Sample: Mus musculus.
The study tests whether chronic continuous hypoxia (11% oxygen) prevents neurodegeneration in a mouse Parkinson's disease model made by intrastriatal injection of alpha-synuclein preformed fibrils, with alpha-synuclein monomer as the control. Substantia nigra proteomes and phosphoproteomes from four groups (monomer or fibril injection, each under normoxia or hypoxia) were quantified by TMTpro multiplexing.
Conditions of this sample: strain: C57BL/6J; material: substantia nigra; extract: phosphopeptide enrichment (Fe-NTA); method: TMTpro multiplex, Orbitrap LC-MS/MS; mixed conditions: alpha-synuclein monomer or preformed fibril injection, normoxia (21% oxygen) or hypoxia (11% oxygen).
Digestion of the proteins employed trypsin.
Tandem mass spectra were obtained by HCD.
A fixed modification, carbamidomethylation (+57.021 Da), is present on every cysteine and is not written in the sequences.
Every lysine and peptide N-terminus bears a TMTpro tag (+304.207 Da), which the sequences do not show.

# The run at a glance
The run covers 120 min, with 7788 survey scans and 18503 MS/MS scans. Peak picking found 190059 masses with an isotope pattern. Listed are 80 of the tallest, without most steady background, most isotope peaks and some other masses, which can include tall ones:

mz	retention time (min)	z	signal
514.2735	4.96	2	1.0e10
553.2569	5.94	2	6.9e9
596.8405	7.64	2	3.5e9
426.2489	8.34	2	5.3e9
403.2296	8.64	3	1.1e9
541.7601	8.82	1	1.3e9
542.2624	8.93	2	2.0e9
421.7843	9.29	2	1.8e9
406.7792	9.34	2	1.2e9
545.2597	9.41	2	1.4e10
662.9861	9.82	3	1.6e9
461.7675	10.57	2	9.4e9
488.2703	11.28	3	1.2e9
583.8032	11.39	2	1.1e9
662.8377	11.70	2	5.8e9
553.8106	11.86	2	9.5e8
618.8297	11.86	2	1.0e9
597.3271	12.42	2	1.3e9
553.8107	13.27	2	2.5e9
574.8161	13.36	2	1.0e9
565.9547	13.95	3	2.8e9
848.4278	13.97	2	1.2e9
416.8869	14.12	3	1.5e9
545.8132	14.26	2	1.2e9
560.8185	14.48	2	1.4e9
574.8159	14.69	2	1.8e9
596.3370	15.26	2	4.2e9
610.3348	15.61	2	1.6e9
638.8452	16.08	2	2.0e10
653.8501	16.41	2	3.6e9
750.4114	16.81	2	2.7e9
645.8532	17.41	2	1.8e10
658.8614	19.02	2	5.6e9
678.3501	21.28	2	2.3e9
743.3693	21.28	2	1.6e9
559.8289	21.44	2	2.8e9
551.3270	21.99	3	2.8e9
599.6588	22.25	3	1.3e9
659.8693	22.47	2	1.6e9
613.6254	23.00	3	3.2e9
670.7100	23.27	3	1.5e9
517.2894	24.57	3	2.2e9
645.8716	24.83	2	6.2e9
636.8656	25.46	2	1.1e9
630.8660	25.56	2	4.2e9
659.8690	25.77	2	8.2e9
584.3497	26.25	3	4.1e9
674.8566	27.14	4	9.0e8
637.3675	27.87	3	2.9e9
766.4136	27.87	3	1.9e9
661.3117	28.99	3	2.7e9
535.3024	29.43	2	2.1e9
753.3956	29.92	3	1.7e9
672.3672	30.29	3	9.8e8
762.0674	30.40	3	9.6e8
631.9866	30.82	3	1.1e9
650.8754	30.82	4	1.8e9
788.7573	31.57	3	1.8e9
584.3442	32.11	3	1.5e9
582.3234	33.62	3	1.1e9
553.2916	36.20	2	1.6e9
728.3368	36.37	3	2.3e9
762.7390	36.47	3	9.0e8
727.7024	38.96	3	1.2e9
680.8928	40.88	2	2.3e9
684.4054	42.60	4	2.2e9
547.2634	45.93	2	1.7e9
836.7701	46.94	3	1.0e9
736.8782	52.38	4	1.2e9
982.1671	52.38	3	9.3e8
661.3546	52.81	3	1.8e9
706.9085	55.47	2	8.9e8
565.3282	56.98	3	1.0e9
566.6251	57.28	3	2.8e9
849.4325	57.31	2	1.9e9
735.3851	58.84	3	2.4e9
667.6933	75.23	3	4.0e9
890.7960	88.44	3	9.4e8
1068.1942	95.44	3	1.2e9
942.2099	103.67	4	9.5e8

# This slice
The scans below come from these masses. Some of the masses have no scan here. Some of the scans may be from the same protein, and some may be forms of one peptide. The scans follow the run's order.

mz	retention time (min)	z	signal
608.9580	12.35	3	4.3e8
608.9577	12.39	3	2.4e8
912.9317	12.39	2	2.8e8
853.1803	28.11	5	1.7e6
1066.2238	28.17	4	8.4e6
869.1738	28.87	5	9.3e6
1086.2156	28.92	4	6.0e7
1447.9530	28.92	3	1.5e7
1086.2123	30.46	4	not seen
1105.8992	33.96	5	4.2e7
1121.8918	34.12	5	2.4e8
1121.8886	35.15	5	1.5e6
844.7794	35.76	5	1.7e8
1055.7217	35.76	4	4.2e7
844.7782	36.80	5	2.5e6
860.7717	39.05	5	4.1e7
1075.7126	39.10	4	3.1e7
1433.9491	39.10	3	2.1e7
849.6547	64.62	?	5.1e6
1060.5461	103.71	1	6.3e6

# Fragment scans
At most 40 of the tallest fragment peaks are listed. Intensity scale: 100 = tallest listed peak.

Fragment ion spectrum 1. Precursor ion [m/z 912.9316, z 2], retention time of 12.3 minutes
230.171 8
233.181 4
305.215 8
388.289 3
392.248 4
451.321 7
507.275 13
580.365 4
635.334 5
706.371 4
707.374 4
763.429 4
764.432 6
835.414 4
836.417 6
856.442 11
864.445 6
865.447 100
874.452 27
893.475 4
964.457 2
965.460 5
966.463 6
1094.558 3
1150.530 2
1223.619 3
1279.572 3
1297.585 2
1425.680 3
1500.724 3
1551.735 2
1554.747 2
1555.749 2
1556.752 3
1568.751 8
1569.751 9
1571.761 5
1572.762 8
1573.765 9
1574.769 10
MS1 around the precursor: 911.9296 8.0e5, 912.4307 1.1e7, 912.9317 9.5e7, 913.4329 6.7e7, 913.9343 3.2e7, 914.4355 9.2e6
Fragment assignments:
| m/z | ion |
|---|---|
| 451.321 | y1 +K |
| 580.365 | y2 +E |
| 392.248 | b1 +S |
| 507.275 | b2 +D |
| 635.334 | b3 +Q |
| 706.371 | b4 +A |
| 835.414 | b5 +E |
| 964.457 | b6 +E |
| 763.429 | y5-H3PO4 |
| 305.215 | whole tag |
Proposed peptide: SDQAEEGGS[Phospho]EK
Estimated confidence: probable, 90%

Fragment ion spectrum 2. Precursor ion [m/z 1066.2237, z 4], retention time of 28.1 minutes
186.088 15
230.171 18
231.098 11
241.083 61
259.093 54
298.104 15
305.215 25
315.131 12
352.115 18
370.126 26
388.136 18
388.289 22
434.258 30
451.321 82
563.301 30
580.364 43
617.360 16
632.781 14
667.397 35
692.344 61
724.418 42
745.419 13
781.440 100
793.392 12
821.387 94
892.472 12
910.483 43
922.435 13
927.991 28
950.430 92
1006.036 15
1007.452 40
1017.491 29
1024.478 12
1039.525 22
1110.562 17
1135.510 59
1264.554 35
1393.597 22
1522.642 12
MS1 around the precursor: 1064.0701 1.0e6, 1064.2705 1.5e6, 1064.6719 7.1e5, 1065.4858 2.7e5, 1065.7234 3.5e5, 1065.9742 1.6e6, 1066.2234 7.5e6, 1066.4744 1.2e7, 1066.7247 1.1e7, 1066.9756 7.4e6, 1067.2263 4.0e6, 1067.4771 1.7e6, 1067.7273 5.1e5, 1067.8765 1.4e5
Fragment assignments:
| m/z | ion |
|---|---|
| 451.321 | y1 +K |
| 580.364 | y2 +E |
| 667.397 | y3 +S |
| 724.418 | y4 +G |
| 781.440 | y5 +G |
| 910.483 | y6 +E |
| 1039.525 | y7 +E |
| 1110.562 | y8 +A |
| 434.258 | b1 +E |
| 563.301 | b2 +E |
| 692.344 | b3 +E |
| 821.387 | b4 +E |
| 950.430 | b5 +E |
| 1007.452 | b6 +G |
| 1135.510 | b7 +Q |
| 1264.554 | b8 +E |
| 1393.597 | b9 +E |
| 1522.642 | b10 +E |
| 892.472 | y6-H2O |
| 927.991 | y12-H3PO4(2+) |
| 1006.036 | y14-H3PO4(2+) |
| 793.392 | a4 |
| 922.435 | a5 |
| 186.088 | internal-GQ |
| 231.098 | internal-EE-CO |
| 241.083 | internal-EE-H2O |
| 259.093 | internal-EE |
| 315.131 | internal-EGQ |
| 370.126 | internal-EEE-H2O |
| 388.136 | internal-EEE |
| 305.215 | whole tag |
Proposed peptide: EEEEEGQEEEEEEDEGVKS[Phospho]DQAEEGGSEK
Estimated confidence: secure, 99%

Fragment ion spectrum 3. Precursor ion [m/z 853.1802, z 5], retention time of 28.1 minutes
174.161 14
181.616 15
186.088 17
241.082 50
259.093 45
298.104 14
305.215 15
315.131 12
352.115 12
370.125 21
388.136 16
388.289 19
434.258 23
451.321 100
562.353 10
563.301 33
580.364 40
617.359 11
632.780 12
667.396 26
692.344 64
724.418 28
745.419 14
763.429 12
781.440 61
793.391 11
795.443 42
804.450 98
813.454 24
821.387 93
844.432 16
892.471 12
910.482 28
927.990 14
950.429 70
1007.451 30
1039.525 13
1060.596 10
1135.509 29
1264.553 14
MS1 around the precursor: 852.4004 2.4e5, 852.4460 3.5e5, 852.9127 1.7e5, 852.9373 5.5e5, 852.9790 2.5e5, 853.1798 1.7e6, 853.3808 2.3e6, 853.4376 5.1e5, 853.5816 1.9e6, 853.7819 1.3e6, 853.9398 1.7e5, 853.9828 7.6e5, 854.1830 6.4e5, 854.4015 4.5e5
The same neutral mass as scan 2, in a different charge state and at about the same time. The peaks in common include scan 2's b8, y1, y2, y3, y4, y5, y6 and y7.
Fragment assignments:
| m/z | ion |
|---|---|
| 451.321 | y1 +K |
| 580.364 | y2 +E |
| 667.396 | y3 +S |
| 724.418 | y4 +G |
| 781.440 | y5 +G |
| 910.482 | y6 +E |
| 1039.525 | y7 +E |
| 434.258 | b1 +E |
| 563.301 | b2 +E |
| 692.344 | b3 +E |
| 821.387 | b4 +E |
| 950.429 | b5 +E |
| 1007.451 | b6 +G |
| 1135.509 | b7 +Q |
| 1264.553 | b8 +E |
| 562.353 | y2-H2O |
| 763.429 | y5-H2O |
| 892.471 | y6-H2O |
| 927.990 | y12-H3PO4(2+) |
| 793.391 | a4 |
| 186.088 | internal-GQ |
| 241.082 | internal-EE-H2O |
| 259.093 | internal-EE |
| 315.131 | internal-EGQ |
| 370.125 | internal-EEE-H2O |
| 388.136 | internal-EEE |
| 305.215 | whole tag |
Proposed peptide: EEEEEGQEEEEEEDEGVKS[Phospho]DQAEEGGSEK
Estimated confidence: secure, 99%

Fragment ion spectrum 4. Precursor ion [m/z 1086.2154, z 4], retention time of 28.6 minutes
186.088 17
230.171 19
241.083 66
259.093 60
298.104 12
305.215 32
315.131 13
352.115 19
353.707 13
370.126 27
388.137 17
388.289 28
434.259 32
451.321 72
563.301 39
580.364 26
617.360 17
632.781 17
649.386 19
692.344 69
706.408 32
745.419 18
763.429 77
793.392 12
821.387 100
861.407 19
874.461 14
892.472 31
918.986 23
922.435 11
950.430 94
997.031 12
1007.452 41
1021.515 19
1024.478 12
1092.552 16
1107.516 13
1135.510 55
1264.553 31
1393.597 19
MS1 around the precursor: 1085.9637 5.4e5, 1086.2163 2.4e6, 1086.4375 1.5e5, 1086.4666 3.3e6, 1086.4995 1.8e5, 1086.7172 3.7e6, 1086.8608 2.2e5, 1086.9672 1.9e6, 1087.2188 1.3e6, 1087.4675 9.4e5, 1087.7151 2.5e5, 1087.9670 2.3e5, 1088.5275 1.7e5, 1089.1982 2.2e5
Relative to scan 2, the neutral mass is about 79.97 Da heavier. Recurring here: that scan's b4, b5, b6, b7, b8, b9, y1 and y2. Shifted by that mass: that scan's y5 to 861.407.
Fragment assignments:
| m/z | ion |
|---|---|
| 451.321 | y1 +K |
| 580.364 | y2 +E |
| 861.407 | y5 +GGS[Phospho] |
| 434.259 | b1 +E |
| 563.301 | b2 +E |
| 692.344 | b3 +E |
| 821.387 | b4 +E |
| 950.430 | b5 +E |
| 1007.452 | b6 +G |
| 1135.510 | b7 +Q |
| 1264.553 | b8 +E |
| 1393.597 | b9 +E |
| 649.386 | y3-H3PO4 |
| 706.408 | y4-H3PO4 |
| 353.707 | y4-H3PO4(2+) |
| 763.429 | y5-H3PO4 |
| 892.472 | y6-H3PO4 |
| 1021.515 | y7-H3PO4 |
| 1092.552 | y8-H3PO4 |
| 793.392 | a4 |
| 922.435 | a5 |
| 1107.516 | a7 |
| 186.088 | internal-GQ |
| 241.083 | internal-EE-H2O |
| 259.093 | internal-EE |
| 315.131 | internal-EGQ |
| 370.126 | internal-EEE-H2O |
| 388.137 | internal-EEE |
| 305.215 | whole tag |
Proposed peptide: EEEEEGQEEEEEEDEGVKS[Phospho]DQAEEGGS[Phospho]EK
Estimated confidence: secure, 99%

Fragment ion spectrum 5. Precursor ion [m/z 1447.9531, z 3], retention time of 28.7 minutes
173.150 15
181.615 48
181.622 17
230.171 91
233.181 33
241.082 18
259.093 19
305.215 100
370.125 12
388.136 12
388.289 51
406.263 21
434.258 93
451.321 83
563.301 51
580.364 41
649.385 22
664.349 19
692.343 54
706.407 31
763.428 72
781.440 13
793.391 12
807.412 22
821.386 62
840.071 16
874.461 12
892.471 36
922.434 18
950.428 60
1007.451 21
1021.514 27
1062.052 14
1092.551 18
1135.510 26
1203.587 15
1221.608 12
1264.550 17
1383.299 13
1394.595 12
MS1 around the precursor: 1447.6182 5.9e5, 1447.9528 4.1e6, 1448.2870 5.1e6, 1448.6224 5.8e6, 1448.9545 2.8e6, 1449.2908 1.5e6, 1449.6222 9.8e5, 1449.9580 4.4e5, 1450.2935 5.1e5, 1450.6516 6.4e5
The same neutral mass as scan 4, at another charge and at about the same time. Recurring here: that scan's b3, b4, b5, b6, b7, b8, y1 and y2.
Fragment assignments:
| m/z | ion |
|---|---|
| 451.321 | y1 +K |
| 580.364 | y2 +E |
| 434.258 | b1 +E |
| 563.301 | b2 +E |
| 692.343 | b3 +E |
| 821.386 | b4 +E |
| 950.428 | b5 +E |
| 1007.451 | b6 +G |
| 1135.510 | b7 +Q |
| 1264.550 | b8 +E |
| 649.385 | y3-H3PO4 |
| 706.407 | y4-H3PO4 |
| 763.428 | y5-H3PO4 |
| 892.471 | y6-H3PO4 |
| 1021.514 | y7-H3PO4 |
| 1092.551 | y8-H3PO4 |
| 406.263 | a1 |
| 664.349 | a3 |
| 793.391 | a4 |
| 922.434 | a5 |
| 241.082 | internal-EE-H2O |
| 259.093 | internal-EE |
| 370.125 | internal-EEE-H2O |
| 388.136 | internal-EEE |
| 305.215 | whole tag |
Proposed peptide: EEEEEGQEEEEEEDEGVKS[Phospho]DQAEEGGS[Phospho]EK
Estimated confidence: secure, 99%

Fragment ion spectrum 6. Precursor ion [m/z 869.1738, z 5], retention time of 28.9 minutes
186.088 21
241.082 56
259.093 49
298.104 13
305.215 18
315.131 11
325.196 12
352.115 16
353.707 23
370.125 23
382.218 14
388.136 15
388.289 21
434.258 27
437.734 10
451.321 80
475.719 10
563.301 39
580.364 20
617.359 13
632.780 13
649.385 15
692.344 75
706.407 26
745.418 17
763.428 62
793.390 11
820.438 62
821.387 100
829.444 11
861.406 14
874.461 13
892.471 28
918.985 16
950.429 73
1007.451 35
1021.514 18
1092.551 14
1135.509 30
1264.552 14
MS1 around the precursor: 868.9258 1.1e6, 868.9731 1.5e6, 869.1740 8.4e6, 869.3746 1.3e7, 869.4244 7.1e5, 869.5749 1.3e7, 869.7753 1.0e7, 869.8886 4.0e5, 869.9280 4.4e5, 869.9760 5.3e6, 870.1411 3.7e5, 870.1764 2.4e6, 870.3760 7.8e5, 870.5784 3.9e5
The same neutral mass as scan 4, in a different charge state and at about the same time. Recurring here: that scan's b4, b5, b6, b7, b8, y1, y2 and y5.
Fragment assignments:
| m/z | ion |
|---|---|
| 451.321 | y1 +K |
| 580.364 | y2 +E |
| 861.406 | y5 +GGS[Phospho] |
| 434.258 | b1 +E |
| 563.301 | b2 +E |
| 692.344 | b3 +E |
| 821.387 | b4 +E |
| 950.429 | b5 +E |
| 1007.451 | b6 +G |
| 1135.509 | b7 +Q |
| 1264.552 | b8 +E |
| 649.385 | y3-H3PO4 |
| 325.196 | y3-H3PO4(2+) |
| 706.407 | y4-H3PO4 |
| 353.707 | y4-H3PO4(2+) |
| 763.428 | y5-H3PO4 |
| 382.218 | y5-H3PO4(2+) |
| 892.471 | y6-H3PO4 |
| 1021.514 | y7-H3PO4 |
| 1092.551 | y8-H3PO4 |
| 793.390 | a4 |
| 186.088 | internal-GQ |
| 241.082 | internal-EE-H2O |
| 259.093 | internal-EE |
| 315.131 | internal-EGQ |
| 370.125 | internal-EEE-H2O |
| 388.136 | internal-EEE |
| 305.215 | whole tag |
Proposed peptide: EEEEEGQEEEEEEDEGVKS[Phospho]DQAEEGGS[Phospho]EK
Estimated confidence: secure, 99%

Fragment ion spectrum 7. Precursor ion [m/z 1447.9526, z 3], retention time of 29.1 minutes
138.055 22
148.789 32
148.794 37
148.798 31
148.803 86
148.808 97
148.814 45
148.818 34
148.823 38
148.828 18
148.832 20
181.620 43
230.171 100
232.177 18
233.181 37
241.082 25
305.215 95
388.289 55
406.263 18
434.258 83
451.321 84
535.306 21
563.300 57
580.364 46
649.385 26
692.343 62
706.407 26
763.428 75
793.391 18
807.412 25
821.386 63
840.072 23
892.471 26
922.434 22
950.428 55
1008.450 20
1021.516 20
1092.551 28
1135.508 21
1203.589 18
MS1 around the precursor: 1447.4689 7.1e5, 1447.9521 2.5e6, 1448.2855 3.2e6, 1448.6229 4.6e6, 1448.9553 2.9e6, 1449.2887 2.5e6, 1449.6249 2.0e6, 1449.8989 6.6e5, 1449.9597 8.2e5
Same precursor as scan 5 and at about the same time. Shared peaks include scan 5's b1, b2, b3, b4, b5, b7, y1 and y2.
Fragment assignments:
| m/z | ion |
|---|---|
| 451.321 | y1 +K |
| 580.364 | y2 +E |
| 434.258 | b1 +E |
| 563.300 | b2 +E |
| 692.343 | b3 +E |
| 821.386 | b4 +E |
| 950.428 | b5 +E |
| 1135.508 | b7 +GQ |
| 649.385 | y3-H3PO4 |
| 706.407 | y4-H3PO4 |
| 763.428 | y5-H3PO4 |
| 892.471 | y6-H3PO4 |
| 1021.516 | y7-H3PO4 |
| 1092.551 | y8-H3PO4 |
| 1008.450 | y12-NH3(2+) |
| 406.263 | a1 |
| 535.306 | a2 |
| 793.391 | a4 |
| 922.434 | a5 |
| 305.215 | whole tag |
Proposed peptide: EEEEEGQEEEEEEDEGVKS[Phospho]DQAEEGGS[Phospho]EK
Estimated confidence: secure, 99%

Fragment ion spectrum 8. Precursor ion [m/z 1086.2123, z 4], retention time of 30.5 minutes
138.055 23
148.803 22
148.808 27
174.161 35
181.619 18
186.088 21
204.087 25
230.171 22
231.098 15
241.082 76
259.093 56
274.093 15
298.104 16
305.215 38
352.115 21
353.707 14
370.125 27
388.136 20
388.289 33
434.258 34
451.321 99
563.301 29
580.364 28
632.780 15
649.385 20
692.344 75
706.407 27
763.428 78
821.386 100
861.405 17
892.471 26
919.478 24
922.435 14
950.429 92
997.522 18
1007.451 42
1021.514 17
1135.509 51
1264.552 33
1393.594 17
Same precursor as scan 4, but 2 min later. Shared peaks include scan 4's b5, b6, b7, b8, b9, y1, y2 and y5.
Fragment assignments:
| m/z | ion |
|---|---|
| 451.321 | y1 +K |
| 580.364 | y2 +E |
| 861.405 | y5 +GGS[Phospho] |
| 434.258 | b1 +E |
| 563.301 | b2 +E |
| 692.344 | b3 +E |
| 821.386 | b4 +E |
| 950.429 | b5 +E |
| 1007.451 | b6 +G |
| 1135.509 | b7 +Q |
| 1264.552 | b8 +E |
| 1393.594 | b9 +E |
| 649.385 | y3-H3PO4 |
| 706.407 | y4-H3PO4 |
| 353.707 | y4-H3PO4(2+) |
| 763.428 | y5-H3PO4 |
| 892.471 | y6-H3PO4 |
| 1021.514 | y7-H3PO4 |
| 922.435 | a5 |
| 186.088 | internal-GQ |
| 231.098 | internal-EE-CO |
| 241.082 | internal-EE-H2O |
| 259.093 | internal-EE |
| 370.125 | internal-EEE-H2O |
| 388.136 | internal-EEE |
| 305.215 | whole tag |
Proposed peptide: EEEEEGQEEEEEEDEGVKS[Phospho]DQAEEGGS[Phospho]EK
Estimated confidence: secure, 99%

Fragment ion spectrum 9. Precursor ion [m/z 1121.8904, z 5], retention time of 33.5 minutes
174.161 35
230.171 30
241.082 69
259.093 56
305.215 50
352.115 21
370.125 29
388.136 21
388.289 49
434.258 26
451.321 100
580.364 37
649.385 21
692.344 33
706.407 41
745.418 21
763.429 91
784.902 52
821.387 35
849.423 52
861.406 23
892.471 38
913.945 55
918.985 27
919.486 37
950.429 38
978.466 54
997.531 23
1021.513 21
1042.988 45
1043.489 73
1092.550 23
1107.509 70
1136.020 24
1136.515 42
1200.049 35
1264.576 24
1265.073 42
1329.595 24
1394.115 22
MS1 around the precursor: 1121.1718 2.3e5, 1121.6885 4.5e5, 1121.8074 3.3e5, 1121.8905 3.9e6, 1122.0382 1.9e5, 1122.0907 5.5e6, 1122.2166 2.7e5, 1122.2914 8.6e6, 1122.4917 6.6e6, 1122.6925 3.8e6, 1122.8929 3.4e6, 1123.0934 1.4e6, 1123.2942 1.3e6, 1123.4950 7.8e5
Relative to scan 5, this peptide measures about 1263.58 Da heavier. The peaks in common include scan 5's b1, b3, b4, b5, y1 and y2.
Fragment assignments:
| m/z | ion |
|---|---|
| 451.321 | y1 +K |
| 580.364 | y2 +E |
| 861.406 | y5 +GGS[Phospho] |
| 434.258 | b1 +E |
| 692.344 | b3 +EE |
| 821.387 | b4 +E |
| 950.429 | b5 +E |
| 784.902 | b8(2+) +GEK |
| 849.423 | b9(2+) +E |
| 913.945 | b10(2+) +E |
| 978.466 | b11(2+) +E |
| 1042.988 | b12(2+) +E |
| 1107.509 | b13(2+) +E |
| 1136.020 | b14(2+) +G |
| 1200.049 | b15(2+) +Q |
| 1264.576 | b16(2+) +E |
| 649.385 | y3-H3PO4 |
| 706.407 | y4-H3PO4 |
| 763.429 | y5-H3PO4 |
| 892.471 | y6-H3PO4 |
| 1021.513 | y7-H3PO4 |
| 1092.550 | y8-H3PO4 |
| 241.082 | internal-EE-H2O |
| 259.093 | internal-EE |
| 370.125 | internal-EEE-H2O |
| 388.136 | internal-EEE |
| 305.215 | whole tag |
| 1043.489 | b12(2+) M+1 |
| 1136.515 | b14(2+) M+1 |
| 1265.073 | b16(2+) M+1 |
Proposed peptide: EEEEEGEKEEEEEGQEEEEEEDEGVKS[Phospho]DQAEEGGS[Phospho]EK
Estimated confidence: secure, 99%

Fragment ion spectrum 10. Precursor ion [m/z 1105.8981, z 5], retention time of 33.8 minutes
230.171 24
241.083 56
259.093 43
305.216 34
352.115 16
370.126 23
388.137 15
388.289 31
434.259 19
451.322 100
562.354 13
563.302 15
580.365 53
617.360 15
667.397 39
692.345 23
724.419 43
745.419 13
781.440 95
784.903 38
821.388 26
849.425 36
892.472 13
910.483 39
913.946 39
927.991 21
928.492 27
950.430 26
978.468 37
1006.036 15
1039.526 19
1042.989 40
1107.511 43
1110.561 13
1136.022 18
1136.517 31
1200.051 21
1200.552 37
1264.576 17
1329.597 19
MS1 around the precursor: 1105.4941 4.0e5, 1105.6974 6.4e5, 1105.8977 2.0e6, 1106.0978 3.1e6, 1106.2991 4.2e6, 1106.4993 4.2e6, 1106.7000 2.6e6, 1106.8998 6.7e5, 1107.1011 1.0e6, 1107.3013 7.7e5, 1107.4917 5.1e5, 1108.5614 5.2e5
Against scan 9, this peptide measures about 79.96 Da lighter. Recurring here: scan 9's b11(2+), b12(2+), b13(2+), b14(2+), b15(2+), b16(2+), y1 and y2. Shifted by that mass: scan 9's y5 to 781.440.
Fragment assignments:
| m/z | ion |
|---|---|
| 451.322 | y1 +K |
| 580.365 | y2 +E |
| 667.397 | y3 +S |
| 724.419 | y4 +G |
| 781.440 | y5 +G |
| 910.483 | y6 +E |
| 1039.526 | y7 +E |
| 1110.561 | y8 +A |
| 434.259 | b1 +E |
| 563.302 | b2 +E |
| 692.345 | b3 +E |
| 821.388 | b4 +E |
| 950.430 | b5 +E |
| 784.903 | b8(2+) +GEK |
| 849.425 | b9(2+) +E |
| 913.946 | b10(2+) +E |
| 978.468 | b11(2+) +E |
| 1042.989 | b12(2+) +E |
| 1107.511 | b13(2+) +E |
| 1136.022 | b14(2+) +G |
| 1200.051 | b15(2+) +Q |
| 1264.576 | b16(2+) +E |
| 562.354 | y2-H2O |
| 892.472 | y6-H2O |
| 927.991 | y12-H3PO4(2+) |
| 1006.036 | y14-H3PO4(2+) |
| 241.083 | internal-EE-H2O |
| 259.093 | internal-EE |
| 370.126 | internal-EEE-H2O |
| 388.137 | internal-EEE |
| 305.216 | whole tag |
| 928.492 | y12-H3PO4(2+) M+1 |
| 1136.517 | b14(2+) M+1 |
| 1200.552 | b15(2+) M+1 |
Proposed peptide: EEEEEGEKEEEEEGQEEEEEEDEGVKS[Phospho]DQAEEGGSEK
Estimated confidence: secure, 99%

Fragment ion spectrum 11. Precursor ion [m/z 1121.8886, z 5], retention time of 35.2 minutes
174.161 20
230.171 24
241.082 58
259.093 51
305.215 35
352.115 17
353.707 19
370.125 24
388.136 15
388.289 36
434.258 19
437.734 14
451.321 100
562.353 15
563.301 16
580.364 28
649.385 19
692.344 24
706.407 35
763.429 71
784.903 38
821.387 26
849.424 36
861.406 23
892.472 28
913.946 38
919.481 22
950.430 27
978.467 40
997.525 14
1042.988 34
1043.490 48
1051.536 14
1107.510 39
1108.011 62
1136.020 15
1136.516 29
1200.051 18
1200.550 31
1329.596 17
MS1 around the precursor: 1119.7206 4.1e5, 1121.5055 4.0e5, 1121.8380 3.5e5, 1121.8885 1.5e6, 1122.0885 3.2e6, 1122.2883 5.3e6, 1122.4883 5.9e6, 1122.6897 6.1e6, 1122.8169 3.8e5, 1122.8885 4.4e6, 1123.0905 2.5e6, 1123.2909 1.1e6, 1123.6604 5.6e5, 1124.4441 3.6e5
Same precursor as scan 9, but 2 min later. The peaks in common include that scan's b11(2+), b12(2+), b13(2+), b14(2+), b15(2+), y1, y2 and y5.
Fragment assignments:
| m/z | ion |
|---|---|
| 451.321 | y1 +K |
| 580.364 | y2 +E |
| 861.406 | y5 +GGS[Phospho] |
| 434.258 | b1 +E |
| 563.301 | b2 +E |
| 692.344 | b3 +E |
| 821.387 | b4 +E |
| 950.430 | b5 +E |
| 784.903 | b8(2+) +GEK |
| 849.424 | b9(2+) +E |
| 913.946 | b10(2+) +E |
| 978.467 | b11(2+) +E |
| 1042.988 | b12(2+) +E |
| 1107.510 | b13(2+) +E |
| 1136.020 | b14(2+) +G |
| 1200.051 | b15(2+) +Q |
| 562.353 | y2-H2O |
| 649.385 | y3-H3PO4 |
| 706.407 | y4-H3PO4 |
| 353.707 | y4-H3PO4(2+) |
| 763.429 | y5-H3PO4 |
| 892.472 | y6-H3PO4 |
| 241.082 | internal-EE-H2O |
| 259.093 | internal-EE |
| 370.125 | internal-EEE-H2O |
| 388.136 | internal-EEE |
| 305.215 | whole tag |
| 1043.490 | b12(2+) M+1 |
| 1108.011 | b13(2+) M+1 |
| 1136.516 | b14(2+) M+1 |
| 1200.550 | b15(2+) M+1 |
Proposed peptide: EEEEEGEKEEEEEGQEEEEEEDEGVKS[Phospho]DQAEEGGS[Phospho]EK
Estimated confidence: secure, 99%

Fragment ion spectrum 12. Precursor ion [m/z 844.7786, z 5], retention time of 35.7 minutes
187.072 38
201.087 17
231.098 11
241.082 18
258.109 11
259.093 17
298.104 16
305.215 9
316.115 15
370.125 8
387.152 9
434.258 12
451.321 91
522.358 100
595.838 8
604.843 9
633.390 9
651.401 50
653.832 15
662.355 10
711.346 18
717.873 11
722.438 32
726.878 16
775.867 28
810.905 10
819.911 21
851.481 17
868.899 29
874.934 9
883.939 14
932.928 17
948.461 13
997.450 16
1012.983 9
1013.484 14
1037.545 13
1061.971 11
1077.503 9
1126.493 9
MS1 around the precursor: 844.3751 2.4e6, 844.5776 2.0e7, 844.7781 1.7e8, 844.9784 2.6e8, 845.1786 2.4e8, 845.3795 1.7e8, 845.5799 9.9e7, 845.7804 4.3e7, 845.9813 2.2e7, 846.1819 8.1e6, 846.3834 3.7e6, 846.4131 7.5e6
Fragment assignments:
| m/z | ion |
|---|---|
| 451.321 | y1 +K |
| 522.358 | y2 +A |
| 651.401 | y3 +E |
| 722.438 | y4 +A |
| 851.481 | y5 +E |
| 1037.545 | y7 +GE |
| 434.258 | b1 +E |
| 653.832 | b6(2+) |
| 711.346 | b7(2+) +D |
| 775.867 | b8(2+) +E |
| 868.899 | b10(2+) +GE |
| 932.928 | b11(2+) +Q |
| 997.450 | b12(2+) +E |
| 1061.971 | b13(2+) +E |
| 1126.493 | b14(2+) +E |
| 633.390 | y3-H2O |
| 604.843 | b6-H3PO4(2+) |
| 662.355 | b7-H3PO4(2+) |
| 726.878 | b8-H3PO4(2+) |
| 819.911 | b10-H3PO4(2+) |
| 883.939 | b11-H3PO4(2+) |
| 948.461 | b12-H3PO4(2+) |
| 1012.983 | b13-H3PO4(2+) |
| 1077.503 | b14-H3PO4(2+) |
| 187.072 | internal-EG |
| 201.087 | internal-EA |
| 231.098 | internal-ET |
| 241.082 | internal-EE-H2O |
| 258.109 | internal-EQ |
| 259.093 | internal-EE |
| 298.104 | internal-EGE-H2O |
| 316.115 | internal-EGE |
| 387.152 | internal-EQE |
| 305.215 | whole tag |
| 1013.484 | b13-H3PO4(2+) M+1 |
Proposed peptide: EGS[Phospho]SEKDEGEQEEEEGETEAEGEGEEAEAK
Estimated confidence: uncertain, 60%
Alternative assignments: EGSS[Phospho]EKDEGEQEEEEGETEAEGEGEEAEAK - outside chance, 35%

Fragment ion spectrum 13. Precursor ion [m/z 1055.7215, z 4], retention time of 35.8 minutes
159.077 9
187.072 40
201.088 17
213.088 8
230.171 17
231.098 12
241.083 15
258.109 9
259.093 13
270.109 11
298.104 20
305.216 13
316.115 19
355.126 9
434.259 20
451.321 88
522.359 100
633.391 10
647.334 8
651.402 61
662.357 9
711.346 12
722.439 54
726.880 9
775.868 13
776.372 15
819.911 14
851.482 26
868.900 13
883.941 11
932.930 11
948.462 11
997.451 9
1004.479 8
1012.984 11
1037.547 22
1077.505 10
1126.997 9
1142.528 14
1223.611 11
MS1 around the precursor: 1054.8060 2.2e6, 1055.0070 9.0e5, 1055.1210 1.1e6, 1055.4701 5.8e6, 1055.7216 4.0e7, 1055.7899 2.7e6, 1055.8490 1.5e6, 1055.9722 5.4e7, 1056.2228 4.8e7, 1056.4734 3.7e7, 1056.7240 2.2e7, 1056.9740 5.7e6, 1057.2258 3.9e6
Fragment assignments:
| m/z | ion |
|---|---|
| 451.321 | y1 +K |
| 522.359 | y2 +A |
| 651.402 | y3 +E |
| 722.439 | y4 +A |
| 851.482 | y5 +E |
| 1037.547 | y7 +GE |
| 1223.611 | y9 +GE |
| 434.259 | b1 +E |
| 711.346 | b7(2+) |
| 775.868 | b8(2+) +E |
| 868.900 | b10(2+) +GE |
| 932.930 | b11(2+) +Q |
| 997.451 | b12(2+) +E |
| 633.391 | y3-H2O |
| 647.334 | b4-H3PO4 |
| 776.372 | b5-H3PO4 |
| 662.357 | b7-H3PO4(2+) |
| 726.880 | b8-H3PO4(2+) |
| 819.911 | b10-H3PO4(2+) |
| 883.941 | b11-H3PO4(2+) |
| 948.462 | b12-H3PO4(2+) |
| 1012.984 | b13-H3PO4(2+) |
| 1077.505 | b14-H3PO4(2+) |
| 159.077 | internal-EG-CO |
| 187.072 | internal-EG |
| 201.088 | internal-EA |
| 213.088 | internal-ET-H2O |
| 231.098 | internal-ET |
| 241.083 | internal-EE-H2O |
| 258.109 | internal-EQ |
| 259.093 | internal-EE |
| 298.104 | internal-EGE-H2O |
| 316.115 | internal-EGE |
| 305.216 | whole tag |
Proposed peptide: EGS[Phospho]SEKDEGEQEEEEGETEAEGEGEEAEAK
Estimated confidence: favoured, 70%
Alternative assignments: EGSS[Phospho]EKDEGEQEEEEGETEAEGEGEEAEAK - outside chance, 30%

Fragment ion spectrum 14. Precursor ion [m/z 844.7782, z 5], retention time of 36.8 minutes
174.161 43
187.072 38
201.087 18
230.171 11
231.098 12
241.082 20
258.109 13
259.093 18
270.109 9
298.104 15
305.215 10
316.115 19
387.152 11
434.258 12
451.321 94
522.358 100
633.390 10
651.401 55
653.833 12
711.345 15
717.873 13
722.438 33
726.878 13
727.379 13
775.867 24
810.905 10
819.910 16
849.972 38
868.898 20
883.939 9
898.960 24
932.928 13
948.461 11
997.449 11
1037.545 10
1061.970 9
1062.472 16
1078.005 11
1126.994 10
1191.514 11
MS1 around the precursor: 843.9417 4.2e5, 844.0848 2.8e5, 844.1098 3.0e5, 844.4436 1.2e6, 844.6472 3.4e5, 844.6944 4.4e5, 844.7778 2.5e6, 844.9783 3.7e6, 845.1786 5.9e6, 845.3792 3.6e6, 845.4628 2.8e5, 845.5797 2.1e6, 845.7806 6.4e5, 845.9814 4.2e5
Fragment assignments:
| m/z | ion |
|---|---|
| 451.321 | y1 +K |
| 522.358 | y2 +A |
| 651.401 | y3 +E |
| 722.438 | y4 +A |
| 1037.545 | y7 +GEE |
| 434.258 | b1 +E |
| 653.833 | b6(2+) |
| 711.345 | b7(2+) +D |
| 775.867 | b8(2+) +E |
| 868.898 | b10(2+) +GE |
| 932.928 | b11(2+) +Q |
| 997.449 | b12(2+) +E |
| 1061.970 | b13(2+) +E |
| 633.390 | y3-H2O |
| 726.878 | b8-H3PO4(2+) |
| 819.910 | b10-H3PO4(2+) |
| 883.939 | b11-H3PO4(2+) |
| 948.461 | b12-H3PO4(2+) |
| 187.072 | internal-EG |
| 201.087 | internal-EA |
| 231.098 | internal-ET |
| 241.082 | internal-EE-H2O |
| 258.109 | internal-EQ |
| 259.093 | internal-EE |
| 298.104 | internal-EGE-H2O |
| 316.115 | internal-EGE |
| 387.152 | internal-EQE |
| 305.215 | whole tag |
| 727.379 | b8-H3PO4(2+) M+1 |
| 1062.472 | b13(2+) M+1 |
Proposed peptide: EGS[Phospho]SEKDEGEQEEEEGETEAEGEGEEAEAK
Estimated confidence: uncertain, 60%
Alternative assignments: EGSS[Phospho]EKDEGEQEEEEGETEAEGEGEEAEAK - outside chance, 30%

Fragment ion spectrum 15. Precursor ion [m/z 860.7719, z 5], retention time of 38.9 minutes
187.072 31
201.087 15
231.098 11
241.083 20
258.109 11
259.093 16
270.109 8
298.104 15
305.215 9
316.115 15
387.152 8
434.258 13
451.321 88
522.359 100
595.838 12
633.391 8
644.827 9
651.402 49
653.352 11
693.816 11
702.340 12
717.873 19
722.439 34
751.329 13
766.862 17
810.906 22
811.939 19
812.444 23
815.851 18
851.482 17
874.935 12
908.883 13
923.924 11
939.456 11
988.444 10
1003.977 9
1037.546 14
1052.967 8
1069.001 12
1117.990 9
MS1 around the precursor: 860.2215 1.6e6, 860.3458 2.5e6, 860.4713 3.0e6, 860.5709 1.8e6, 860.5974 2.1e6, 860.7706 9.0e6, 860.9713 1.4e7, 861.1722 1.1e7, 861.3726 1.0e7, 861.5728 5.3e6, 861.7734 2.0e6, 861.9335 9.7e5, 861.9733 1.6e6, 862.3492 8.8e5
Fragment assignments:
| m/z | ion |
|---|---|
| 451.321 | y1 +K |
| 522.359 | y2 +A |
| 651.402 | y3 +E |
| 722.439 | y4 +A |
| 851.482 | y5 +E |
| 1037.546 | y7 +GE |
| 434.258 | b1 +E |
| 693.816 | b6(2+) |
| 751.329 | b7(2+) +D |
| 815.851 | b8(2+) +E |
| 908.883 | b10(2+) +GE |
| 633.391 | y3-H2O |
| 644.827 | b6-H3PO4(2+) |
| 702.340 | b7-H3PO4(2+) |
| 766.862 | b8-H3PO4(2+) |
| 923.924 | b11-H3PO4(2+) |
| 988.444 | b12-H3PO4(2+) |
| 1052.967 | b13-H3PO4(2+) |
| 187.072 | internal-EG |
| 201.087 | internal-EA |
| 231.098 | internal-ET |
| 241.083 | internal-EE-H2O |
| 258.109 | internal-EQ |
| 259.093 | internal-EE |
| 298.104 | internal-EGE-H2O |
| 316.115 | internal-EGE |
| 387.152 | internal-EQE |
| 305.215 | whole tag |
Proposed peptide: EGS[Phospho]S[Phospho]EKDEGEQEEEEGETEAEGEGEEAEAK
Estimated confidence: probable, 90%

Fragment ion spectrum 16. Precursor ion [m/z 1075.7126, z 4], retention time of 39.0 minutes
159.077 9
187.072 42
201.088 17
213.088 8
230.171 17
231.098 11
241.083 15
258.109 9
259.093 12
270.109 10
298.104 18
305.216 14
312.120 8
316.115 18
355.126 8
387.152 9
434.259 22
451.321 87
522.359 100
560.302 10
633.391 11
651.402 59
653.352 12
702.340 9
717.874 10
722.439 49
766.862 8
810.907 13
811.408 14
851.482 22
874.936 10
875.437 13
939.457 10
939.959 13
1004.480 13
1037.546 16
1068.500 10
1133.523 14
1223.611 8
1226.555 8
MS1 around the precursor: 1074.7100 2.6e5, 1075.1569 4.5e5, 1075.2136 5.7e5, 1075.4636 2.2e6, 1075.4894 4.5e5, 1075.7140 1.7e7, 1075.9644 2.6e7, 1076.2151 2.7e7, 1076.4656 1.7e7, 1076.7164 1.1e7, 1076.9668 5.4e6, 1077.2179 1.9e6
The same neutral mass as scan 15, in a different charge state and at about the same time. The peaks in common include that scan's b1, y1, y2, y3, y4, y5 and y7.
Fragment assignments:
| m/z | ion |
|---|---|
| 451.321 | y1 +K |
| 522.359 | y2 +A |
| 651.402 | y3 +E |
| 722.439 | y4 +A |
| 851.482 | y5 +E |
| 1037.546 | y7 +GE |
| 1223.611 | y9 +GE |
| 434.259 | b1 +E |
| 633.391 | y3-H2O |
| 560.302 | b3-H3PO4 |
| 702.340 | b7-H3PO4(2+) |
| 766.862 | b8-H3PO4(2+) |
| 159.077 | internal-EG-CO |
| 187.072 | internal-EG |
| 201.088 | internal-EA |
| 213.088 | internal-ET-H2O |
| 231.098 | internal-ET |
| 241.083 | internal-EE-H2O |
| 258.109 | internal-EQ |
| 259.093 | internal-EE |
| 298.104 | internal-EGE-H2O |
| 316.115 | internal-EGE |
| 387.152 | internal-EQE |
| 305.216 | whole tag |
Proposed peptide: EGS[Phospho]S[Phospho]EKDEGEQEEEEGETEAEGEGEEAEAK
Estimated confidence: probable, 90%

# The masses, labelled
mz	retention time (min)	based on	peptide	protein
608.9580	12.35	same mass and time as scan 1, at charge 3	SDQAEEGGS[Phospho]EK	Nefm
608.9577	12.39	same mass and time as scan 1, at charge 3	SDQAEEGGS[Phospho]EK	Nefm
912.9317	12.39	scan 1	SDQAEEGGS[Phospho]EK	Nefm
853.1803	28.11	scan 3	EEEEEGQEEEEEEDEGVKS[Phospho]DQAEEGGSEK	Nefm
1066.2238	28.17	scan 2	EEEEEGQEEEEEEDEGVKS[Phospho]DQAEEGGSEK	Nefm
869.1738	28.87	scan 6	EEEEEGQEEEEEEDEGVKS[Phospho]DQAEEGGS[Phospho]EK	Nefm
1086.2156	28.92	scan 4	EEEEEGQEEEEEEDEGVKS[Phospho]DQAEEGGS[Phospho]EK	Nefm
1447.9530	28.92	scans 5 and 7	EEEEEGQEEEEEEDEGVKS[Phospho]DQAEEGGS[Phospho]EK	Nefm
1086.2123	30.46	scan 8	EEEEEGQEEEEEEDEGVKS[Phospho]DQAEEGGS[Phospho]EK	Nefm
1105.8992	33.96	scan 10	EEEEEGEKEEEEEGQEEEEEEDEGVKS[Phospho]DQAEEGGSEK	Nefm
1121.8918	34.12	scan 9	EEEEEGEKEEEEEGQEEEEEEDEGVKS[Phospho]DQAEEGGS[Phospho]EK	Nefm
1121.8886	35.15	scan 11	EEEEEGEKEEEEEGQEEEEEEDEGVKS[Phospho]DQAEEGGS[Phospho]EK	Nefm
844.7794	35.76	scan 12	EGS[Phospho]SEKDEGEQEEEEGETEAEGEGEEAEAK (site uncertain)	Nefm
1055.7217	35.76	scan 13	EGS[Phospho]SEKDEGEQEEEEGETEAEGEGEEAEAK (site uncertain)	Nefm
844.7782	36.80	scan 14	EGS[Phospho]SEKDEGEQEEEEGETEAEGEGEEAEAK (site uncertain)	Nefm
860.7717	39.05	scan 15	EGS[Phospho]S[Phospho]EKDEGEQEEEEGETEAEGEGEEAEAK	Nefm
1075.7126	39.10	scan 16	EGS[Phospho]S[Phospho]EKDEGEQEEEEGETEAEGEGEEAEAK	Nefm
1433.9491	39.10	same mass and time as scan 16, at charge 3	EGS[Phospho]S[Phospho]EKDEGEQEEEEGETEAEGEGEEAEAK	Nefm
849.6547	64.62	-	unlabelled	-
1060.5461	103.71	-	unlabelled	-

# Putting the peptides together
- Scans 1, 2, 3, 4, 5, 6, 7, 8, 9, 10, 11, 12, 13, 14, 15 and 16: 4 peptides of Neurofilament medium polypeptide (Nefm, P08553). These scans cover residues 511-577 of its 848 residues.